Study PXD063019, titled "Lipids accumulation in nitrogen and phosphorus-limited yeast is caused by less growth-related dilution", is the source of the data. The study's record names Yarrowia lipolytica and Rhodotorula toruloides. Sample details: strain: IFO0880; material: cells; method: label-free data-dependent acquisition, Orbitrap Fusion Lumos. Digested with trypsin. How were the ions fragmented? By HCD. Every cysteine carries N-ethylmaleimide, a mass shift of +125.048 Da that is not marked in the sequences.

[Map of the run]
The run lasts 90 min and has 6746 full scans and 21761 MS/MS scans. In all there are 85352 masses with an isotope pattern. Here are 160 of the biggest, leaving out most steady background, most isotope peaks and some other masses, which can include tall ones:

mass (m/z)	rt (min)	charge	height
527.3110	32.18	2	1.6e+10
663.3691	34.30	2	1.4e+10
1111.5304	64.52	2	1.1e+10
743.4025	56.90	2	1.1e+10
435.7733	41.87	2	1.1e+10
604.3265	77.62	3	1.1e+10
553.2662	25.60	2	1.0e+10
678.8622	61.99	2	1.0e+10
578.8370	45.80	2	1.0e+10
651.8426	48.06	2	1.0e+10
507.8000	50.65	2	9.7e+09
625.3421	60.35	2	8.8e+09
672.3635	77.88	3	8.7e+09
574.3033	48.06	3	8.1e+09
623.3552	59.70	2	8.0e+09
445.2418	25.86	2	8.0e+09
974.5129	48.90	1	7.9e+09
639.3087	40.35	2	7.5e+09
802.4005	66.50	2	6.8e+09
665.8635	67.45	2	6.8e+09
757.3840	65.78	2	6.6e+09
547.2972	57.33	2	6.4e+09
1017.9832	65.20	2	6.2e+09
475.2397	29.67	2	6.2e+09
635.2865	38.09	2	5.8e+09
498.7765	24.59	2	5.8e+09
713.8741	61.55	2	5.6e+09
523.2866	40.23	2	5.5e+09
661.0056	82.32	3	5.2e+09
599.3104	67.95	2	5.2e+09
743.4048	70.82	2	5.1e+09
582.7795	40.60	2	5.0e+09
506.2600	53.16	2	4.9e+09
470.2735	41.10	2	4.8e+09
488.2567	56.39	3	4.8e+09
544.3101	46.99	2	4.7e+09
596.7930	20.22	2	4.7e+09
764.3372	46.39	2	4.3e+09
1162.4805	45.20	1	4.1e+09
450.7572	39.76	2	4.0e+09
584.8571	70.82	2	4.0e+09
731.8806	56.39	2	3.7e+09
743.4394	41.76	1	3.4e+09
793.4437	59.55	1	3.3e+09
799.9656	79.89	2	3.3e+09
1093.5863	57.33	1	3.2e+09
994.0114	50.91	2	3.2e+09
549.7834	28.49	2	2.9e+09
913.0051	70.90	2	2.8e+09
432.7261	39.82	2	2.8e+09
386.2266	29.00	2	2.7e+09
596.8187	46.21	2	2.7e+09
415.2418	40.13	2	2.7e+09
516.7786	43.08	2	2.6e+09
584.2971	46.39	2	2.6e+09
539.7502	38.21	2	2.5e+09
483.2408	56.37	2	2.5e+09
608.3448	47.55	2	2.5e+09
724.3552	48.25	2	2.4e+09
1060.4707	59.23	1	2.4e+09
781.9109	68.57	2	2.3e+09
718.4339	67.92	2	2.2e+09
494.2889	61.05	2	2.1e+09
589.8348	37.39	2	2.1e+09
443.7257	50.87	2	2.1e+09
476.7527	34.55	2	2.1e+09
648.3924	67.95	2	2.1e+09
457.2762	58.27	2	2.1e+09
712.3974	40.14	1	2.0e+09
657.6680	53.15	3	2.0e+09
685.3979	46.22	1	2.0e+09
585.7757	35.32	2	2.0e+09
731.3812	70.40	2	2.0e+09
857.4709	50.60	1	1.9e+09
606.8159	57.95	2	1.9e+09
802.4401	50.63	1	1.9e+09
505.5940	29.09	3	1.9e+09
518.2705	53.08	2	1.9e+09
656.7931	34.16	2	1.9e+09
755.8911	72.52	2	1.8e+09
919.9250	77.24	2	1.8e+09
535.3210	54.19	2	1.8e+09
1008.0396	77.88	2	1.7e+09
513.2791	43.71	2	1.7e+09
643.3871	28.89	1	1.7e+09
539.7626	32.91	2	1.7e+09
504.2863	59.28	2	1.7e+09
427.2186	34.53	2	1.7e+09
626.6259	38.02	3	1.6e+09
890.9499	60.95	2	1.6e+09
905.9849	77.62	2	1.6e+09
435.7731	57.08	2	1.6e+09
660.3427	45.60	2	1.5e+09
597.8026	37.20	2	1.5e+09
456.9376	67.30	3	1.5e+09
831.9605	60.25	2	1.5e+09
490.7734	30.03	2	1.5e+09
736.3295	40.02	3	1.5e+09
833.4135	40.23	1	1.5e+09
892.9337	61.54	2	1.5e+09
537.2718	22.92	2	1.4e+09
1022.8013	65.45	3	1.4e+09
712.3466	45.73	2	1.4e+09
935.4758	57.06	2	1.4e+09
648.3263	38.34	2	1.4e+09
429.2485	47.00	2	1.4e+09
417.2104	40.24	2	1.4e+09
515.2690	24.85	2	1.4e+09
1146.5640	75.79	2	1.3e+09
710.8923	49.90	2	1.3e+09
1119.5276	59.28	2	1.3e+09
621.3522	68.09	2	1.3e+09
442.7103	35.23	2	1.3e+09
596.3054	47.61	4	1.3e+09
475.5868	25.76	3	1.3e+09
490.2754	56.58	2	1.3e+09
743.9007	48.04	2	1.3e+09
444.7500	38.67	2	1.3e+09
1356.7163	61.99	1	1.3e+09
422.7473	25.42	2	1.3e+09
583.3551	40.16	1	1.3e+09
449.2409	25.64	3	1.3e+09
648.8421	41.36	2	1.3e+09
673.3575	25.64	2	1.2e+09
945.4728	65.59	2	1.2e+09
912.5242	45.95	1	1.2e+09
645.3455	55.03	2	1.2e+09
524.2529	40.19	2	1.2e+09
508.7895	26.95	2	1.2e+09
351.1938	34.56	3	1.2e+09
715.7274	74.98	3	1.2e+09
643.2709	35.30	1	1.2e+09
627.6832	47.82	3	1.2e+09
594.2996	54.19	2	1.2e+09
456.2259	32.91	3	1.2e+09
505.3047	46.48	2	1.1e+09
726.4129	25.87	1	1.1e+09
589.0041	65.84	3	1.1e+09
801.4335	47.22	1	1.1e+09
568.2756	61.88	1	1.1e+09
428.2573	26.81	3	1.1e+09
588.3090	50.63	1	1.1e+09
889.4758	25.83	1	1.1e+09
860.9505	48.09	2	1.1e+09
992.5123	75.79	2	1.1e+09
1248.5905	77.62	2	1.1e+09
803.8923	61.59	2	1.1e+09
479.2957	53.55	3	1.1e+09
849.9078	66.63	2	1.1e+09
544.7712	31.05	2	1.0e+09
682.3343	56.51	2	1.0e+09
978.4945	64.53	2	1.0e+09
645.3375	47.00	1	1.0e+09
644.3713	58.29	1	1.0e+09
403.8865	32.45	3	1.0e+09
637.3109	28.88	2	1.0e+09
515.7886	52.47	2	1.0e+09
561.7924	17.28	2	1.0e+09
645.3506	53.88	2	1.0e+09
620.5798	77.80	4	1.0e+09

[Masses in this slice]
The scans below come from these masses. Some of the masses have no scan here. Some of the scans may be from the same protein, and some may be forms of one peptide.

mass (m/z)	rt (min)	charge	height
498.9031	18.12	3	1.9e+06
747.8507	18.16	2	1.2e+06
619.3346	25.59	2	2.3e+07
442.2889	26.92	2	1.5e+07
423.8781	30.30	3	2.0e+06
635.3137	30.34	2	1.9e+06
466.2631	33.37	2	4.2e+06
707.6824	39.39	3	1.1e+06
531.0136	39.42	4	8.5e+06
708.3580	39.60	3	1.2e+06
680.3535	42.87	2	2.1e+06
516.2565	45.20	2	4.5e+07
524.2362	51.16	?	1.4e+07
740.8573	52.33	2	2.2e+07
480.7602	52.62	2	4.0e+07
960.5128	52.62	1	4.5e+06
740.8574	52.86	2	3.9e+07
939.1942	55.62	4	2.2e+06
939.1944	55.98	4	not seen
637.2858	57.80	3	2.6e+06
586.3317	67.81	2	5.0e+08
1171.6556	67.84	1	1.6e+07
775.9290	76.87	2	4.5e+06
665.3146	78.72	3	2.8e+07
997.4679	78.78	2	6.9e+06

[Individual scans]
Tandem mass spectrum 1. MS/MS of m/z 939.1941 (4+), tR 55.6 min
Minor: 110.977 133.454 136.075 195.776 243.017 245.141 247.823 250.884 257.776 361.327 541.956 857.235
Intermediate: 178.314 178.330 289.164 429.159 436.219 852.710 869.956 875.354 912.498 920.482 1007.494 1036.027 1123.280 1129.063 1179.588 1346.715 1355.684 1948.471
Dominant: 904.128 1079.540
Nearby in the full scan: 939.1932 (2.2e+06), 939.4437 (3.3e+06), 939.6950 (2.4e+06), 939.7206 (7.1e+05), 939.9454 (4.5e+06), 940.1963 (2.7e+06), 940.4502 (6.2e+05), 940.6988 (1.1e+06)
Ion assignments: immonium Y 136.075, y2 289.164, b4-H2O 429.159, y16^2 869.956, y27^3 904.128, y8 912.498, y17^2 920.482, y20^2 1036.027, y21^2 1079.540, y22^2 1129.063, y23^2 1179.588, y12 1346.715, y27^2 1355.684
Likeliest peptide: ETESPSYSYPPSATVSGSSTPASHPLSHNPLAIDNR 0.90
From: Proteophosphoglycan ppg4 (FGENESH: predicted gene_6.270, A0A0K3CFY7)

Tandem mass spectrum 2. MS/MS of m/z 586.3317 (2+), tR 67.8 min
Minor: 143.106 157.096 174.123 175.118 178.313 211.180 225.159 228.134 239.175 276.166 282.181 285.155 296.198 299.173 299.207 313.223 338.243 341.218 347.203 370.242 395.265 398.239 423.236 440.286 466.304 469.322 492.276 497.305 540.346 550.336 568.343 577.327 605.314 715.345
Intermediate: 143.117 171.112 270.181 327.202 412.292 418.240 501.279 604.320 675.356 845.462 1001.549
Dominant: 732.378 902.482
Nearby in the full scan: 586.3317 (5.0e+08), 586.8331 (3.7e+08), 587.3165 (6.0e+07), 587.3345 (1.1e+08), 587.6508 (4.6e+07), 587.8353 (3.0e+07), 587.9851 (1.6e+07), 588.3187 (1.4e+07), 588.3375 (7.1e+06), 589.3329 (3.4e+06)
Ion assignments: a2 143.117, internal VG 157.096, b2 171.112, y1 175.118, internal GLG 228.134, b3 270.181, y2 276.166, internal GLGA 299.173, a4 299.207, b4 327.202, y3 347.203, a5 412.292, y4 418.240, y8^2 423.236, b5 440.286, y10-H2O^2 492.276, b6 497.305, y10^2 501.279, a7 540.346, b7-H2O 550.336, b7 568.343, precursor-H2O^2 577.327, y5 604.320, y6 675.356, y7-NH3 715.345, y7 732.378, y8 845.462, y9 902.482, y10 1001.549
Likeliest peptide: GLVGLGAWAATR 0.99
From: RHTO0S01e01662g1_1 (RHTO0S_01e01662g, A0A061ALE8)

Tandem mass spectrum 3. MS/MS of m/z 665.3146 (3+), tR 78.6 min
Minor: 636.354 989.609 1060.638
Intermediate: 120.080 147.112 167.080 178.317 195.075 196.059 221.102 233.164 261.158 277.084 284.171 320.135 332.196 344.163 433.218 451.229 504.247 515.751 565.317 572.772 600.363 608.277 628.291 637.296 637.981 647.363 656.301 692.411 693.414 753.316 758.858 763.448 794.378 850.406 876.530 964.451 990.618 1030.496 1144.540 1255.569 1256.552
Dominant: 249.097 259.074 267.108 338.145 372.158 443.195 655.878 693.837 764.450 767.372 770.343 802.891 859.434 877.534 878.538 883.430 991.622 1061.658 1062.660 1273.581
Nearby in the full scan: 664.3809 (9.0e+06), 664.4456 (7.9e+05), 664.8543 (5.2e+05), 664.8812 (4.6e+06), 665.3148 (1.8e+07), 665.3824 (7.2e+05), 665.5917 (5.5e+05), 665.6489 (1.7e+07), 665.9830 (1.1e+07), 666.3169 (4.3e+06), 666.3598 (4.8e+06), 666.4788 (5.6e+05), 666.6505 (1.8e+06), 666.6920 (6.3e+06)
Ion assignments: immonium F 120.080, y1 147.112, internal FI-CO 233.164, internal EH-H2O 249.097, b2-H2O 259.074, internal FI 261.158, internal EH 267.108, b2 277.084, y2 284.171, internal IAF 332.196, b3-H2O 372.158, b4-H2O 443.195, internal FIEN 504.247, y8^2 515.751, y9^2 572.772, b5 608.277, y10-H2O^2 628.291, y10^2 637.296, y5 656.301, y11^2 693.837, y6-NH3 753.316, y12-NH3^2 758.858, y12^2 767.372, y6 770.343, y13-NH3^2 794.378, y13^2 802.891, b7 850.406, y14^2 859.434, y7 883.430, b8 964.451, y8 1030.496, y9 1144.540, y10-H2O 1255.569, y10-NH3 1256.552, y10 1273.581
Likeliest peptide: EM(+15.99)IAFIENFINNEEHK 0.99
From: RHTO0S01e01662g1_1 (RHTO0S_01e01662g, A0A061ALE8)

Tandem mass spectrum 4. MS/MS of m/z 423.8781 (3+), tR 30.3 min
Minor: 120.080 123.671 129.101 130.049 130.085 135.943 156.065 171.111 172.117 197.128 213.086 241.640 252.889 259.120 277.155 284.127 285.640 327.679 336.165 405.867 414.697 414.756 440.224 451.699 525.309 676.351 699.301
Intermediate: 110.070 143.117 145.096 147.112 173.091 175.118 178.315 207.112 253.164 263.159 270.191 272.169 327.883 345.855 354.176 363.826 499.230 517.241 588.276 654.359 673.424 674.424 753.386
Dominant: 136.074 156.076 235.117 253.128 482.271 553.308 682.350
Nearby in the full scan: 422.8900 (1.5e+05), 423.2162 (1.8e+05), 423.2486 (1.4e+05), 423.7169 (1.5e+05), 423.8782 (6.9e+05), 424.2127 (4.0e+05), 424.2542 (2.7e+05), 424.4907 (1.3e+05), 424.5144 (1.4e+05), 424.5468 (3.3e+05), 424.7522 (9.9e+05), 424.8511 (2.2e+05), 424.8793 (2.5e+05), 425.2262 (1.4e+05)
Ion assignments: immonium H 110.070, immonium Y 136.074, y1 156.076, b3-H2O^2 175.118, internal PD 213.086, y2-H2O 235.117, b4^2 241.640, y2 253.128, b2-NH3 253.164, y4^2 259.120, b2 270.191, b5^2 277.155, y5-H2O^2 285.640, y3-H2O 336.165, y3 354.176, internal RPDA 440.224, b4 482.271, y4-H2O 499.230, y4 517.241, b5 553.308, y5 588.276, a6 654.359, b6 682.350, y6-H2O 699.301, b7 753.386
Likeliest peptide: IRPDAEAYTPH 0.99
From: Proteophosphoglycan ppg4 (FGENESH: predicted gene_2.508, A0A0K3C9B8)

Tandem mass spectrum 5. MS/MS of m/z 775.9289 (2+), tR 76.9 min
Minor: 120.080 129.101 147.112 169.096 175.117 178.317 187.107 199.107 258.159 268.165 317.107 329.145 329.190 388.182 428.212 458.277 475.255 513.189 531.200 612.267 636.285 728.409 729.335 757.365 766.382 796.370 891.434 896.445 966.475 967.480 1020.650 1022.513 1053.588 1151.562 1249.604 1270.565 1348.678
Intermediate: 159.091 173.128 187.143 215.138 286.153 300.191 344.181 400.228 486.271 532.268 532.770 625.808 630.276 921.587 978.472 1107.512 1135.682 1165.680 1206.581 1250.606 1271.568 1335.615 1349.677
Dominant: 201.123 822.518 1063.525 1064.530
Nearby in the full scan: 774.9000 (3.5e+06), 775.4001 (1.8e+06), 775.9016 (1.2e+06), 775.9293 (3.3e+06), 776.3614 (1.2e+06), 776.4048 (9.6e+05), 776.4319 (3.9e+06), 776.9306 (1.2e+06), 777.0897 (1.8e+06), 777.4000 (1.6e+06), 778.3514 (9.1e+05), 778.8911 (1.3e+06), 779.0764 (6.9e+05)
Ion assignments: y1 175.117, b4 317.107, internal DGGV 329.145, y3 329.190, y4 400.228, b6-H2O 513.189, b6 531.200, b7-H2O 612.267, b7 630.276, b8 729.335, y8 822.518, y9 921.587, y10 1020.650, y11 1135.682
Likeliest peptide: SDGGVDVVPVLIAPGR 0.99
From: FGENESH: predicted gene_2.46 protein (FGENESH: predicted gene_2.46, A0A0K3CCX3)

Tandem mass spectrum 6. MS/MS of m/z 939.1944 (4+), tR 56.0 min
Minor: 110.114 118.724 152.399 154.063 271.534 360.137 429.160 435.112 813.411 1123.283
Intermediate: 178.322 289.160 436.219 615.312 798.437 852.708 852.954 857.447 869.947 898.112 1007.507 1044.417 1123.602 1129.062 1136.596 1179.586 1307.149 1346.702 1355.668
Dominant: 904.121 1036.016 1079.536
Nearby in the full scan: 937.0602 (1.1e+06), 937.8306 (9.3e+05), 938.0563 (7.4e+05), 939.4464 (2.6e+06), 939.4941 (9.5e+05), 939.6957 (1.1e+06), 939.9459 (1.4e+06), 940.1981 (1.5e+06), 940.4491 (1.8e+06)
The same precursor as scan 1 and at about the same time. Shared peaks include scan 1's y12, y16^2, y20^2, y21^2, y22^2, y23^2, y27^2 and y27^3.
Ion assignments: y2 289.160, b3 360.137, b4-H2O 429.160, y7 798.437, y16^2 869.947, y27^3 904.121, y19^2 1007.507, y20^2 1036.016, b9 1044.417, y21^2 1079.536, y22^2 1129.062, y10 1136.596, y23^2 1179.586, y26^2 1307.149, y12 1346.702, y27^2 1355.668
Likeliest peptide: ETESPSYSYPPSATVSGSSTPASHPLSHNPLAIDNR 0.90
From: Proteophosphoglycan ppg4 (FGENESH: predicted gene_6.270, A0A0K3CFY7)

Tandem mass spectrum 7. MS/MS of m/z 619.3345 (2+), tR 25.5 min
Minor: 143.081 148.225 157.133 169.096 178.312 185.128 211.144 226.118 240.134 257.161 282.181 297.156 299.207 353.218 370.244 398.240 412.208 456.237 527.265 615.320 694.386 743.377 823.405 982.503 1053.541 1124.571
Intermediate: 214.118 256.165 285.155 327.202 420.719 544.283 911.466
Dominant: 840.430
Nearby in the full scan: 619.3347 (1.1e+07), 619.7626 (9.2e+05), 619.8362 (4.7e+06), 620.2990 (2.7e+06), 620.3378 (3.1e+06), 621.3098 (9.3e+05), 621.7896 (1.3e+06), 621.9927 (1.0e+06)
Ion assignments: internal AA 143.081, a2 157.133, internal AP 169.096, b2 185.128, internal AAA 214.118, internal PQ 226.118, internal AAP 240.134, b3 256.165, internal AAAA 285.155, internal APQ 297.156, a4 299.207, b4 327.202, a5 370.244, b5 398.240, y8-NH3^2 412.208, y8^2 420.719, y9^2 456.237, y5 544.283, y6 615.320, b8 694.386, y7 743.377, y8-NH3 823.405, y8 840.430, y9 911.466, y10 982.503, y11 1053.541, y12 1124.571
Likeliest peptide: IAAAAPQAPANSR 0.99
From: BY PROTMAP: gi|647396479|emb|CDR38723.1| RHTO0S03e12574g1_1 [Rhodosporidium toruloides] (FGENESH: predicted gene_17.26, A0A0K3CRI7)

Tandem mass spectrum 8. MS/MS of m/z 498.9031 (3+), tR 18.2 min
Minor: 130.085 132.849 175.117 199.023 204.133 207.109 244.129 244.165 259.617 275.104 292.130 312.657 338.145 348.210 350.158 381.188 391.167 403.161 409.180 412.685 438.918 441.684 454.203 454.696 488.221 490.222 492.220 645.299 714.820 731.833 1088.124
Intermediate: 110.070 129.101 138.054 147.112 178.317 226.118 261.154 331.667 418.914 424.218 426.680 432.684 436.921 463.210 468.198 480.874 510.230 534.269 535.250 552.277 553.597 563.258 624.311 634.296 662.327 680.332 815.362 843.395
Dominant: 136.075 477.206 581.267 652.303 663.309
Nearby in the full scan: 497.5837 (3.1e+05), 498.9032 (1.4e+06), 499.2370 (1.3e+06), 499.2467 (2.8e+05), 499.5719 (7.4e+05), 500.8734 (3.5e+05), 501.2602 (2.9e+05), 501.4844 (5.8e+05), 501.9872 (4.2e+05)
Ion assignments: immonium H 110.070, y1-H2O 129.101, y1-NH3 130.085, immonium Y 136.075, y1 147.112, y2-NH3 244.129, y2 261.154, internal YQ 292.130, b3 338.145, a4 381.188, b4-H2O 391.167, b4 409.180, y3 424.218, b9-H2O^2 463.210, b5-H2O 492.220, b5 510.230, y4-NH3 535.250, y4 552.277, b6-H2O 563.258, b6 581.267, a7 624.311, b7-H2O 634.296, b7 652.303, y5-NH3 663.309, y5 680.332, b8 815.362, y6 843.395
Likeliest peptide: AEHATAAYQQYNK 0.99
From: BY PROTMAP: gi|647396479|emb|CDR38723.1| RHTO0S03e12574g1_1 [Rhodosporidium toruloides] (FGENESH: predicted gene_17.26, A0A0K3CRI7)

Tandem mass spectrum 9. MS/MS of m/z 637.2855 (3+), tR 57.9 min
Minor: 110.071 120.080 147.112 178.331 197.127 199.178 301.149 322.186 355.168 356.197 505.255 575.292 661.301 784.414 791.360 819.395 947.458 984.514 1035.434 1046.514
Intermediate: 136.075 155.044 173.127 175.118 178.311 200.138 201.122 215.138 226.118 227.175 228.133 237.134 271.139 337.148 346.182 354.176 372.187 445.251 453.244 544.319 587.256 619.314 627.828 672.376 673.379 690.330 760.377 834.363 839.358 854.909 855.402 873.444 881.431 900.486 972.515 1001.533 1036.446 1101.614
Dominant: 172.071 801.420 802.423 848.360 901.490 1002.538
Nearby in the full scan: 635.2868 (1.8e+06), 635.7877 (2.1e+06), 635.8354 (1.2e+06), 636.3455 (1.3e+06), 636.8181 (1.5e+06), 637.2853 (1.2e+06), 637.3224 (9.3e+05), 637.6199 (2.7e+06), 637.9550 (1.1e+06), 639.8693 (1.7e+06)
Ion assignments: no assignments
Likeliest peptide: none found

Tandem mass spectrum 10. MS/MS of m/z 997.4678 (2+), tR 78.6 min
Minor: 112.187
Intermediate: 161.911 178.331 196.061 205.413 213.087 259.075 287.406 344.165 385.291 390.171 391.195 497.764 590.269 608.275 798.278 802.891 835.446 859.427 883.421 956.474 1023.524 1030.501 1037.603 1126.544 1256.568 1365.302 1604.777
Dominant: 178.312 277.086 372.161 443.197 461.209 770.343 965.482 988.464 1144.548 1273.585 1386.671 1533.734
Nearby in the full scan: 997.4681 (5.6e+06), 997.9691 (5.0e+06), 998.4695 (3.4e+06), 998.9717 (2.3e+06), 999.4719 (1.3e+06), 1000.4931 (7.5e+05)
The same neutral mass as scan 3, in a different charge state and at about the same time. Shared peaks include that scan's b5, y6, y7, y8, y9, y10, y13^2 and y14^2.
Ion assignments: b2-CH4SO 213.087, b2-H2O 259.075, b2 277.086, b3-H2O 372.161, b3 390.171, b4-H2O 443.197, b4 461.209, b5-H2O 590.269, b5 608.275, y6 770.343, y13^2 802.891, y14^2 859.427, y7 883.421, precursor-H2O^2 988.464, y8 1030.501, y9-H2O 1126.544, y9 1144.548, y10-NH3 1256.568, y10 1273.585, y11 1386.671, y12 1533.734, y13 1604.777
Likeliest peptide: EM(+15.99)IAFIENFINNEEHK 0.99
From: RHTO0S01e01662g1_1 (RHTO0S_01e01662g, A0A061ALE8)

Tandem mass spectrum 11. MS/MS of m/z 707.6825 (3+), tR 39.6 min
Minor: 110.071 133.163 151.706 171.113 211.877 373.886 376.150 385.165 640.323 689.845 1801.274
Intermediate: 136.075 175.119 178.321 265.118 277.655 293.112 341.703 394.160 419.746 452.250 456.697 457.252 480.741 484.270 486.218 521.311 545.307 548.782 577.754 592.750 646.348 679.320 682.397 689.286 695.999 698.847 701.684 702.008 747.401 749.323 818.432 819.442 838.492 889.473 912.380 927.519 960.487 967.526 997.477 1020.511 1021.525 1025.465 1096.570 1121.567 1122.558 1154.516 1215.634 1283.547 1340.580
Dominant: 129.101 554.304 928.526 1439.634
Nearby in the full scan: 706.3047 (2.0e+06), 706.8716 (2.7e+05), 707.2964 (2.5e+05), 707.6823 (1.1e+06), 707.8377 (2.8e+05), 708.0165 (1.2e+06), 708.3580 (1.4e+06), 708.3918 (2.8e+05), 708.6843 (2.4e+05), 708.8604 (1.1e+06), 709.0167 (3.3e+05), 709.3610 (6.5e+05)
Ion assignments: immonium Y 136.075, y1 175.119, internal YE-CO 265.118, y5^2 277.655, internal YE 293.112, y6^2 341.703, y8^2 419.746, b8^2 456.697, y4 457.252, y9^2 484.270, y10^2 548.782, y5 554.304, b10^2 577.754, y6 682.397, precursor-H2O^3 701.684, precursor-NH3^3 702.008, b7 749.323, y8 838.492, b8 912.380, y9 967.526, a9 997.477, b9 1025.465, y10 1096.570, b10 1154.516, b11 1283.547, b12 1340.580, b13 1439.634
Likeliest peptide: GRGYEGEYLEEGVKPPNAR 0.99
From: Proteophosphoglycan ppg4 (FGENESH: predicted gene_2.508, A0A0K3C9B8)

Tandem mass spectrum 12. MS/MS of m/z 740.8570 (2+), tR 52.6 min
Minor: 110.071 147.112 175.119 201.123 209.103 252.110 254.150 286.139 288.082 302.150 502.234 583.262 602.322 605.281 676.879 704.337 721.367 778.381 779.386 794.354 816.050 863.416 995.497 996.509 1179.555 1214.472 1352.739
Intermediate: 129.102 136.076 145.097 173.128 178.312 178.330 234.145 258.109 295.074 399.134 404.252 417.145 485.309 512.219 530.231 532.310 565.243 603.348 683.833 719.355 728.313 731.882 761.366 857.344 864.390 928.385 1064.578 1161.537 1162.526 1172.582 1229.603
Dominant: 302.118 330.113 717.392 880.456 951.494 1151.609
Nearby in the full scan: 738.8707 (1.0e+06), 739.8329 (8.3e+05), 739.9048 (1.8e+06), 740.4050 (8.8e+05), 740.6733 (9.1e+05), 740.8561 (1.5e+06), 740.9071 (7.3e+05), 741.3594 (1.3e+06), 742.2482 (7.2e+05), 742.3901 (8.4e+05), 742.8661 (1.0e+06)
Ion assignments: y1-H2O 129.102, immonium Y 136.076, y1 147.112, internal SL-CO 173.128, internal SL 201.123, y2 234.145, a2 302.118, b2 330.113, b3-H2O 399.134, y4 404.252, b3 417.145, a4 502.234, b4-H2O 512.219, b4 530.231, y5 532.310, b5-H2O 583.262, y6 603.348, y7 717.392, y8 880.456, y9 951.494, y10 1064.578, y11 1151.609
Likeliest peptide: TCSLAYNAQGLSK 0.99
From: BY PROTMAP: gi|647396479|emb|CDR38723.1| RHTO0S03e12574g1_1 [Rhodosporidium toruloides] (FGENESH: predicted gene_17.26, A0A0K3CRI7)

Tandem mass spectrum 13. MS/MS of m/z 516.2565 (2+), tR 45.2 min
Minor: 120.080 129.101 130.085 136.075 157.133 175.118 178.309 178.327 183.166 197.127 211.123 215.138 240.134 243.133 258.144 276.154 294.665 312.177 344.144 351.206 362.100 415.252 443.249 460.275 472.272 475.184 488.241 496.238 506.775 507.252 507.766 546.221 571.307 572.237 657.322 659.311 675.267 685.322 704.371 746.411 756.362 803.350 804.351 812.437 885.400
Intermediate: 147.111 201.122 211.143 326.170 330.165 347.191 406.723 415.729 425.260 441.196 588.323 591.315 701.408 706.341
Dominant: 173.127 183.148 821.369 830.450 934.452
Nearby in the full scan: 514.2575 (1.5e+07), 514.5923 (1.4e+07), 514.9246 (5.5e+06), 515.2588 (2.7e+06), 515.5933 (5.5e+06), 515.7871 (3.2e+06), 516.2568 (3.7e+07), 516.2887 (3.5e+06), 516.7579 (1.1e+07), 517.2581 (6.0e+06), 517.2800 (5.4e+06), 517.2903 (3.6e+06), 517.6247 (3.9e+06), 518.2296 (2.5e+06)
Ion assignments: y1-H2O 129.101, y1-NH3 130.085, y1 147.111, a2 183.148, b2 211.143, y2-H2O 258.144, y2 276.154, b3 326.170, y3-NH3 330.165, internal LDD 344.144, y3 347.191, internal DDM 362.100, b4 441.196, y4-NH3 443.249, y4 460.275, internal LDDM 475.184, precursor-H2O^2 507.252, b5 572.237, y5 591.315, a6 657.322, b6 685.322, y6 706.341, b7 756.362, y7-H2O 803.350, y7-H2O isotope 804.351, y7 821.369, b8 885.400, y8 934.452
Likeliest peptide: PLDDMIAEK 0.99
From: BY PROTMAP: gi|647396479|emb|CDR38723.1| RHTO0S03e12574g1_1 [Rhodosporidium toruloides] (FGENESH: predicted gene_17.26, A0A0K3CRI7)

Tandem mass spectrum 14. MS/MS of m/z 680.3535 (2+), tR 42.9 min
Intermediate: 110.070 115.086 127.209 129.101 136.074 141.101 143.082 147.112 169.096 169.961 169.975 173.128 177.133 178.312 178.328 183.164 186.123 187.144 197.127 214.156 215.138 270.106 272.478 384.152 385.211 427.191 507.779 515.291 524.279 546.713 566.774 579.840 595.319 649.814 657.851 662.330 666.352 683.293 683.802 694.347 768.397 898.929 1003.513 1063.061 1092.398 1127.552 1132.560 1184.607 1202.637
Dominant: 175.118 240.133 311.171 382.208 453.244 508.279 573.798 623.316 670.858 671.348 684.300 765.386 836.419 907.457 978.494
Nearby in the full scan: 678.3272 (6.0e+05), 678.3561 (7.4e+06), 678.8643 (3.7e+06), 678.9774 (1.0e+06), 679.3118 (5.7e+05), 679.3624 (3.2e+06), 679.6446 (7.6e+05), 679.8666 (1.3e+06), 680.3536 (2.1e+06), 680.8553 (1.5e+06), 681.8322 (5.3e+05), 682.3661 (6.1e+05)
Ion assignments: immonium H 110.070, a2 115.086, internal AP-CO 141.101, b2 143.082, internal AP 169.096, a3 186.123, internal PV 197.127, internal AAP 240.133, b4 311.171, b5 382.208, y4 427.191, b6 453.244, b7 524.279, y13^2 573.798, b8 595.319, y6 623.316, b9 666.352, precursor-H2O^2 671.348, y7 694.347, y8 765.386, y9 836.419, y10 907.457, y11 978.494
Likeliest peptide: AAAPAAAAAAPVHVGD 0.99
From: BY PROTMAP: gi|647396479|emb|CDR38723.1| RHTO0S03e12574g1_1 [Rhodosporidium toruloides] (FGENESH: predicted gene_17.26, A0A0K3CRI7)

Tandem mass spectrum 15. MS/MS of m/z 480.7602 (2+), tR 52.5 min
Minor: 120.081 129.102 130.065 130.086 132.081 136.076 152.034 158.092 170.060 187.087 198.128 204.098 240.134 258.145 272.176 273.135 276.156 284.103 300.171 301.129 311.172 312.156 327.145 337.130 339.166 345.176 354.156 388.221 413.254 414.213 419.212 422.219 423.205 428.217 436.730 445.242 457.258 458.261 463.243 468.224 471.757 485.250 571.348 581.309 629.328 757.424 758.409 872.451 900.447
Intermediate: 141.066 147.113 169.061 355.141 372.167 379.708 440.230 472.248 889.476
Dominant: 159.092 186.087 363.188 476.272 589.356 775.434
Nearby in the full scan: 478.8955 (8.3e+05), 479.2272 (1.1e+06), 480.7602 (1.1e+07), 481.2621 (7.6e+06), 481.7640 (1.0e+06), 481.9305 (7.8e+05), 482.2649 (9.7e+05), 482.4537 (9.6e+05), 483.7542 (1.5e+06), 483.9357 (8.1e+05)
Ion assignments: y1-H2O 129.102, y1-NH3 130.086, y1 147.113, a2 158.092, immonium W 159.092, b2-NH3 169.061, b2 186.087, y2-H2O 258.145, internal WL-CO 272.176, internal NW-CO 273.135, y2 276.156, internal WL 300.171, internal NW 301.129, y3-H2O 345.176, b3-H2O 354.156, b3-NH3 355.141, y3 363.188, b3 372.167, y6-NH3^2 379.708, y6^2 388.221, internal WLL 413.254, internal NWL 414.213, y7-NH3^2 436.730, y7^2 445.242, a4 457.258, y4-H2O 458.261, b4-NH3 468.224, precursor-H2O^2 471.757, precursor-NH3^2 472.248, y4 476.272, b4 485.250, y5-H2O 571.348, b5-NH3 581.309, y5 589.356, y6-H2O 757.424, y6-NH3 758.409, y6 775.434, y7-NH3 872.451, y7 889.476
Likeliest peptide: ANWLLSEK 0.99
From: Proteophosphoglycan ppg4 (FGENESH: predicted gene_2.508, A0A0K3C9B8)

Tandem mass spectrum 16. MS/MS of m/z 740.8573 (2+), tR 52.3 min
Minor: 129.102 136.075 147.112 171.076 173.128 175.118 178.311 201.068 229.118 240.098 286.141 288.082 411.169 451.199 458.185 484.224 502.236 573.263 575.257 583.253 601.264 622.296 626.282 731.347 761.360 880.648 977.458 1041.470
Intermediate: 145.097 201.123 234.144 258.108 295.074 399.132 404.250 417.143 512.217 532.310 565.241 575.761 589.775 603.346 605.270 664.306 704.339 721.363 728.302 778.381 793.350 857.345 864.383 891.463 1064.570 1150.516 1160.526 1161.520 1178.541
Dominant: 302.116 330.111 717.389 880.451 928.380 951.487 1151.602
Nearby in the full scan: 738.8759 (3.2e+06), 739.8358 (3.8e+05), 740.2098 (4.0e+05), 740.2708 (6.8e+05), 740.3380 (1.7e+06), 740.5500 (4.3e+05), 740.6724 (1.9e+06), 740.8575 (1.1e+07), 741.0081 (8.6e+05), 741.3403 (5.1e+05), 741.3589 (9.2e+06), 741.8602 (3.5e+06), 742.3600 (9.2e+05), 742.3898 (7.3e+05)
Same precursor as scan 12 and at about the same time. Recurring here: that scan's y4, y5, y6, y7, y8, y9, y10 and y11.
Ion assignments: y1-H2O 129.102, immonium Y 136.075, y1 147.112, internal SL-CO 173.128, internal SL 201.123, y2 234.144, a2 302.116, b2 330.111, b3-H2O 399.132, y4 404.250, b3 417.143, b4-H2O 512.217, y5 532.310, b5-H2O 583.253, b5 601.264, y6 603.346, y7 717.389, y8 880.451, y9 951.487, y10 1064.570, y11 1151.602
Likeliest peptide: TCSLAYNAQGLSK 0.99
From: BY PROTMAP: gi|647396479|emb|CDR38723.1| RHTO0S03e12574g1_1 [Rhodosporidium toruloides] (FGENESH: predicted gene_17.26, A0A0K3CRI7)

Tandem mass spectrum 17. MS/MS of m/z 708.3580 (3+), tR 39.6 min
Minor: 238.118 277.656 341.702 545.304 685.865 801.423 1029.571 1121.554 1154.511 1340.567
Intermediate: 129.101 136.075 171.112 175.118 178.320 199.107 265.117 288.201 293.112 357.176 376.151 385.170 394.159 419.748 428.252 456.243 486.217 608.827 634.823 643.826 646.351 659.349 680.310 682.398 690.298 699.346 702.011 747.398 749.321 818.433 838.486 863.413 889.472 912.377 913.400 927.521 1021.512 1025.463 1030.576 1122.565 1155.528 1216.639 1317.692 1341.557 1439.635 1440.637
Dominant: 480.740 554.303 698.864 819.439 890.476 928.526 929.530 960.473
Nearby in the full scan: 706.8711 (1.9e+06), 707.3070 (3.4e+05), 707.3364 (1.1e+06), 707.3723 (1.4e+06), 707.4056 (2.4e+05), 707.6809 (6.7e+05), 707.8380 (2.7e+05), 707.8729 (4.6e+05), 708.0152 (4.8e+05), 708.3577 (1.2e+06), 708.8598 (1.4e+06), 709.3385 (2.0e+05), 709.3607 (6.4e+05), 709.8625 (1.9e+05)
Ion assignments: immonium Y 136.075, y1 175.118, y5^2 277.656, y6^2 341.702, y8^2 419.748, y5 554.303, y6 682.398, precursor-NH3^3 702.011, b7 749.321, y8 838.486, b8 912.377, b9 1025.463, b10 1154.511, b12 1340.567, b13 1439.635, b13 isotope 1440.637
Likeliest peptide: GRGYEGEYLEEGVKPPNAR as its M+2 isotope 0.90
From: Proteophosphoglycan ppg4 (FGENESH: predicted gene_2.508, A0A0K3C9B8)

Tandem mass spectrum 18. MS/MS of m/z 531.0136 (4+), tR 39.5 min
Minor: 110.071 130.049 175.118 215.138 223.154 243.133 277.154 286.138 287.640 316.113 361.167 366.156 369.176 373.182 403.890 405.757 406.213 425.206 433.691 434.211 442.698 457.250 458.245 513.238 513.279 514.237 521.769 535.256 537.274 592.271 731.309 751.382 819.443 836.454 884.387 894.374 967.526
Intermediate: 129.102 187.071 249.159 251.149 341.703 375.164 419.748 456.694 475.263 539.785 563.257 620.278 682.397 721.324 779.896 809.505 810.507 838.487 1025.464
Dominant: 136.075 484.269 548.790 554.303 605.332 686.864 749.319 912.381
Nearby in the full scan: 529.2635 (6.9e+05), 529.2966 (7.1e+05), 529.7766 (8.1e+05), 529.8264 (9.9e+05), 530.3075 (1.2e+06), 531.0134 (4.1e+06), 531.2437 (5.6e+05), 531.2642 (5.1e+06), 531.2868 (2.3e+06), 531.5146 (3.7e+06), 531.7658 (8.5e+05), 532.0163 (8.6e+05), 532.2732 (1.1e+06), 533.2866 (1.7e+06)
Same neutral mass as scan 11, at another charge and at about the same time. Shared peaks include that scan's y5, y6, y6^2, y8, y8^2, y9, y9^2 and y10^2.
Ion assignments: immonium Y 136.075, y1 175.118, internal EG 187.071, internal LE-CO 215.138, internal LE 243.133, internal YL-CO 249.159, internal YL 277.154, internal EGV 286.138, internal EGE 316.113, y6^2 341.703, b7-H2O^2 366.156, b7^2 375.164, y11^3 403.890, y8^2 419.748, b4 434.211, b8^2 456.694, y4 457.250, y12^3 458.245, y9-H2O^2 475.263, y9^2 484.269, b9^2 513.238, y5-NH3 537.274, y10-H2O^2 539.785, y10^2 548.790, y5 554.303, b5 563.257, y11^2 605.332, b6 620.278, y6 682.397, y12^2 686.864, a7 721.324, b7-H2O 731.309, b7 749.319, y13^2 751.382, y14^2 779.896, y8 838.487, a8 884.387, b8-H2O 894.374, b8 912.381, y9 967.526, b9 1025.464
Likeliest peptide: GRGYEGEYLEEGVKPPNAR 0.99
From: Proteophosphoglycan ppg4 (FGENESH: predicted gene_2.508, A0A0K3C9B8)

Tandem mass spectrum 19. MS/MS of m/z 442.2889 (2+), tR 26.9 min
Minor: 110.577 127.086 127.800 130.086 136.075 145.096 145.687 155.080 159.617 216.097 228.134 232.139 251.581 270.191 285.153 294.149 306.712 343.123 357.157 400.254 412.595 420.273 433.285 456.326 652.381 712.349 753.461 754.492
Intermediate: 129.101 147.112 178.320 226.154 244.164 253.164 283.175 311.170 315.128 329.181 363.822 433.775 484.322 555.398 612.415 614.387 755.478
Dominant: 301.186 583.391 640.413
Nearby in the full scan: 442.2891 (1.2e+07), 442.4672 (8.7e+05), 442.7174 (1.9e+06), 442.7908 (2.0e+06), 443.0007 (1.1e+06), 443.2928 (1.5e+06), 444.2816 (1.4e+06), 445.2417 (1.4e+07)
Ion assignments: internal GP-CO 127.086, y1-H2O 129.101, y1-NH3 130.086, y1 147.112, internal GP 155.080, y2-H2O 226.154, y2 244.164, b2-NH3 253.164, b2 270.191, y3-H2O 283.175, y3 301.186, y4 400.254, precursor-H2O^2 433.285, precursor-NH3^2 433.775, a4 456.326, b4 484.322, a5 555.398, b5 583.391, a6 612.415, y6 614.387, b6 640.413, y7-NH3 753.461
Likeliest peptide: IRTLVGPK 0.99
From: GMP synthase [glutamine-hydrolyzing] (AAT19DRAFT_15756, A0A2T0A4T3)

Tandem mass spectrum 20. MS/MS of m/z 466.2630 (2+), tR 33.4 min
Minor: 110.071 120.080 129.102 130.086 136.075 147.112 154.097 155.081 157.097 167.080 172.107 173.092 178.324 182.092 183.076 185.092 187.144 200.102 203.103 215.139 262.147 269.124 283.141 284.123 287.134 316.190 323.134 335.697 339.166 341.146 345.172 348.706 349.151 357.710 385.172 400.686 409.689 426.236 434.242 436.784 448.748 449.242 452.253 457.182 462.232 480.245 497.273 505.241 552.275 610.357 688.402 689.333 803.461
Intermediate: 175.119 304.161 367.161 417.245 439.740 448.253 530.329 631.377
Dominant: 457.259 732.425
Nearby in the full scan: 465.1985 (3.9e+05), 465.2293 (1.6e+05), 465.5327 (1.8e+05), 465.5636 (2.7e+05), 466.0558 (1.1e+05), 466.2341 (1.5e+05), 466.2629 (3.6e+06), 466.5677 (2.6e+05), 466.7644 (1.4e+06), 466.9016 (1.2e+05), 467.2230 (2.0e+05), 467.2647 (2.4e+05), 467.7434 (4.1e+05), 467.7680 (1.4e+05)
Ion assignments: internal AT-H2O 155.081, a2 172.107, internal AT 173.092, y1 175.119, b2-H2O 182.092, b2-NH3 183.076, internal TT-H2O 185.092, internal TL-CO 187.144, b2 200.102, internal TT 203.103, internal TL 215.139, b3-H2O 283.141, b3-NH3 284.123, y2-NH3 287.134, y2 304.161, y5^2 316.190, y6-H2O^2 357.710, b4-NH3 385.172, y3 417.245, precursor-H2O^2 457.259, b5-H2O 497.273, y4 530.329, b6-H2O 610.357, y5 631.377, y6 732.425, y7 803.461
Likeliest peptide: QATTLLER 0.99
From: BY PROTMAP: gi|472580900|gb|EMS18667.1| Usp (Universal stress protein) family protein [Rhodosporidium toruloides NP11] gi|647403454|emb|CDR49568.1| RHTO0S28e00628g1_1 [Rhodosporidium toruloides] (FGENESH: predicted gene_5.236, A0A0K3CE70)

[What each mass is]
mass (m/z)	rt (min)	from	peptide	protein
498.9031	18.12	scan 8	AEHATAAYQQYNK	BY PROTMAP: gi|647396479|emb|CDR38723.1| RHTO0S03e12574g1_1 [Rhodosporidium toruloides] (A0A0K3CRI7)
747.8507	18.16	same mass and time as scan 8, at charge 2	AEHATAAYQQYNK	BY PROTMAP: gi|647396479|emb|CDR38723.1| RHTO0S03e12574g1_1 [Rhodosporidium toruloides] (A0A0K3CRI7)
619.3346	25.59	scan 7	IAAAAPQAPANSR	BY PROTMAP: gi|647396479|emb|CDR38723.1| RHTO0S03e12574g1_1 [Rhodosporidium toruloides] (A0A0K3CRI7)
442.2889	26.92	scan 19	IRTLVGPK	GMP synthase [glutamine-hydrolyzing] (A0A2T0A4T3)
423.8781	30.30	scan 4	IRPDAEAYTPH	Proteophosphoglycan ppg4 (A0A0K3C9B8)
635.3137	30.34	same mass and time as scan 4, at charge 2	IRPDAEAYTPH	Proteophosphoglycan ppg4 (A0A0K3C9B8)
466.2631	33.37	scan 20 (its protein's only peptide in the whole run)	QATTLLER	BY PROTMAP: gi|472580900|gb|EMS18667.1| Usp (Universal stress protein) family protein [Rhodosporidium toruloides NP11] gi|647403454|emb|CDR49568.1| RHTO0S28e00628g1_1 [Rhodosporidium toruloides] (A0A0K3CE70) (rests on one peptide)
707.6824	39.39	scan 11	GRGYEGEYLEEGVKPPNAR	Proteophosphoglycan ppg4 (A0A0K3C9B8)
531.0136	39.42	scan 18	GRGYEGEYLEEGVKPPNAR	Proteophosphoglycan ppg4 (A0A0K3C9B8)
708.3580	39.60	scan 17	GRGYEGEYLEEGVKPPNAR as its M+2 isotope	Proteophosphoglycan ppg4 (A0A0K3C9B8)
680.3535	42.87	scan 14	AAAPAAAAAAPVHVGD	BY PROTMAP: gi|647396479|emb|CDR38723.1| RHTO0S03e12574g1_1 [Rhodosporidium toruloides] (A0A0K3CRI7)
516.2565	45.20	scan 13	PLDDMIAEK	BY PROTMAP: gi|647396479|emb|CDR38723.1| RHTO0S03e12574g1_1 [Rhodosporidium toruloides] (A0A0K3CRI7)
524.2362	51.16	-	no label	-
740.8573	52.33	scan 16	TCSLAYNAQGLSK	BY PROTMAP: gi|647396479|emb|CDR38723.1| RHTO0S03e12574g1_1 [Rhodosporidium toruloides] (A0A0K3CRI7)
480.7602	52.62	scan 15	ANWLLSEK	Proteophosphoglycan ppg4 (A0A0K3C9B8)
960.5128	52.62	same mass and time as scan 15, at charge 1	ANWLLSEK	Proteophosphoglycan ppg4 (A0A0K3C9B8)
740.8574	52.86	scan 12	TCSLAYNAQGLSK	BY PROTMAP: gi|647396479|emb|CDR38723.1| RHTO0S03e12574g1_1 [Rhodosporidium toruloides] (A0A0K3CRI7)
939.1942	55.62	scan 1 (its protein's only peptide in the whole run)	ETESPSYSYPPSATVSGSSTPASHPLSHNPLAIDNR	Proteophosphoglycan ppg4 (A0A0K3CFY7) (rests on one peptide)
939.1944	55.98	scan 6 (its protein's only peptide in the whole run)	ETESPSYSYPPSATVSGSSTPASHPLSHNPLAIDNR	Proteophosphoglycan ppg4 (A0A0K3CFY7) (rests on one peptide)
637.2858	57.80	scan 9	no label	-
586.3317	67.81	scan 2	GLVGLGAWAATR	RHTO0S01e01662g1_1 (A0A061ALE8)
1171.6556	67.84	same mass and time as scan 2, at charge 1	GLVGLGAWAATR	RHTO0S01e01662g1_1 (A0A061ALE8)
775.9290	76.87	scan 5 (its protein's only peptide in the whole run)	SDGGVDVVPVLIAPGR	FGENESH: predicted gene_2.46 protein (A0A0K3CCX3) (rests on one peptide)
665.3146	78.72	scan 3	EM(+15.99)IAFIENFINNEEHK	RHTO0S01e01662g1_1 (A0A061ALE8)
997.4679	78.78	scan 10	EM(+15.99)IAFIENFINNEEHK	RHTO0S01e01662g1_1 (A0A061ALE8)

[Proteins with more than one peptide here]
- Scans 2, 3 and 10: 2 peptides of RHTO0S01e01662g1_1 (RHTO0S_01e01662g, A0A061ALE8). These scans cover residues 21-32 and 55-70 of its 77 residues.
- Scans 4, 11, 15, 17 and 18: 3 peptides of Proteophosphoglycan ppg4 (FGENESH: predicted gene_2.508, A0A0K3C9B8). These scans cover residues 161-171, 423-441 and 521-528 of its 624 residues.
- Scans 7, 8, 12, 13, 14 and 16: 5 peptides of BY PROTMAP: gi|647396479|emb|CDR38723.1| RHTO0S03e12574g1_1 [Rhodosporidium toruloides] (FGENESH: predicted gene_17.26, A0A0K3CRI7). These scans cover residues 8-16, 46-61, 90-102, 112-124 and 154-166 of its 240 residues.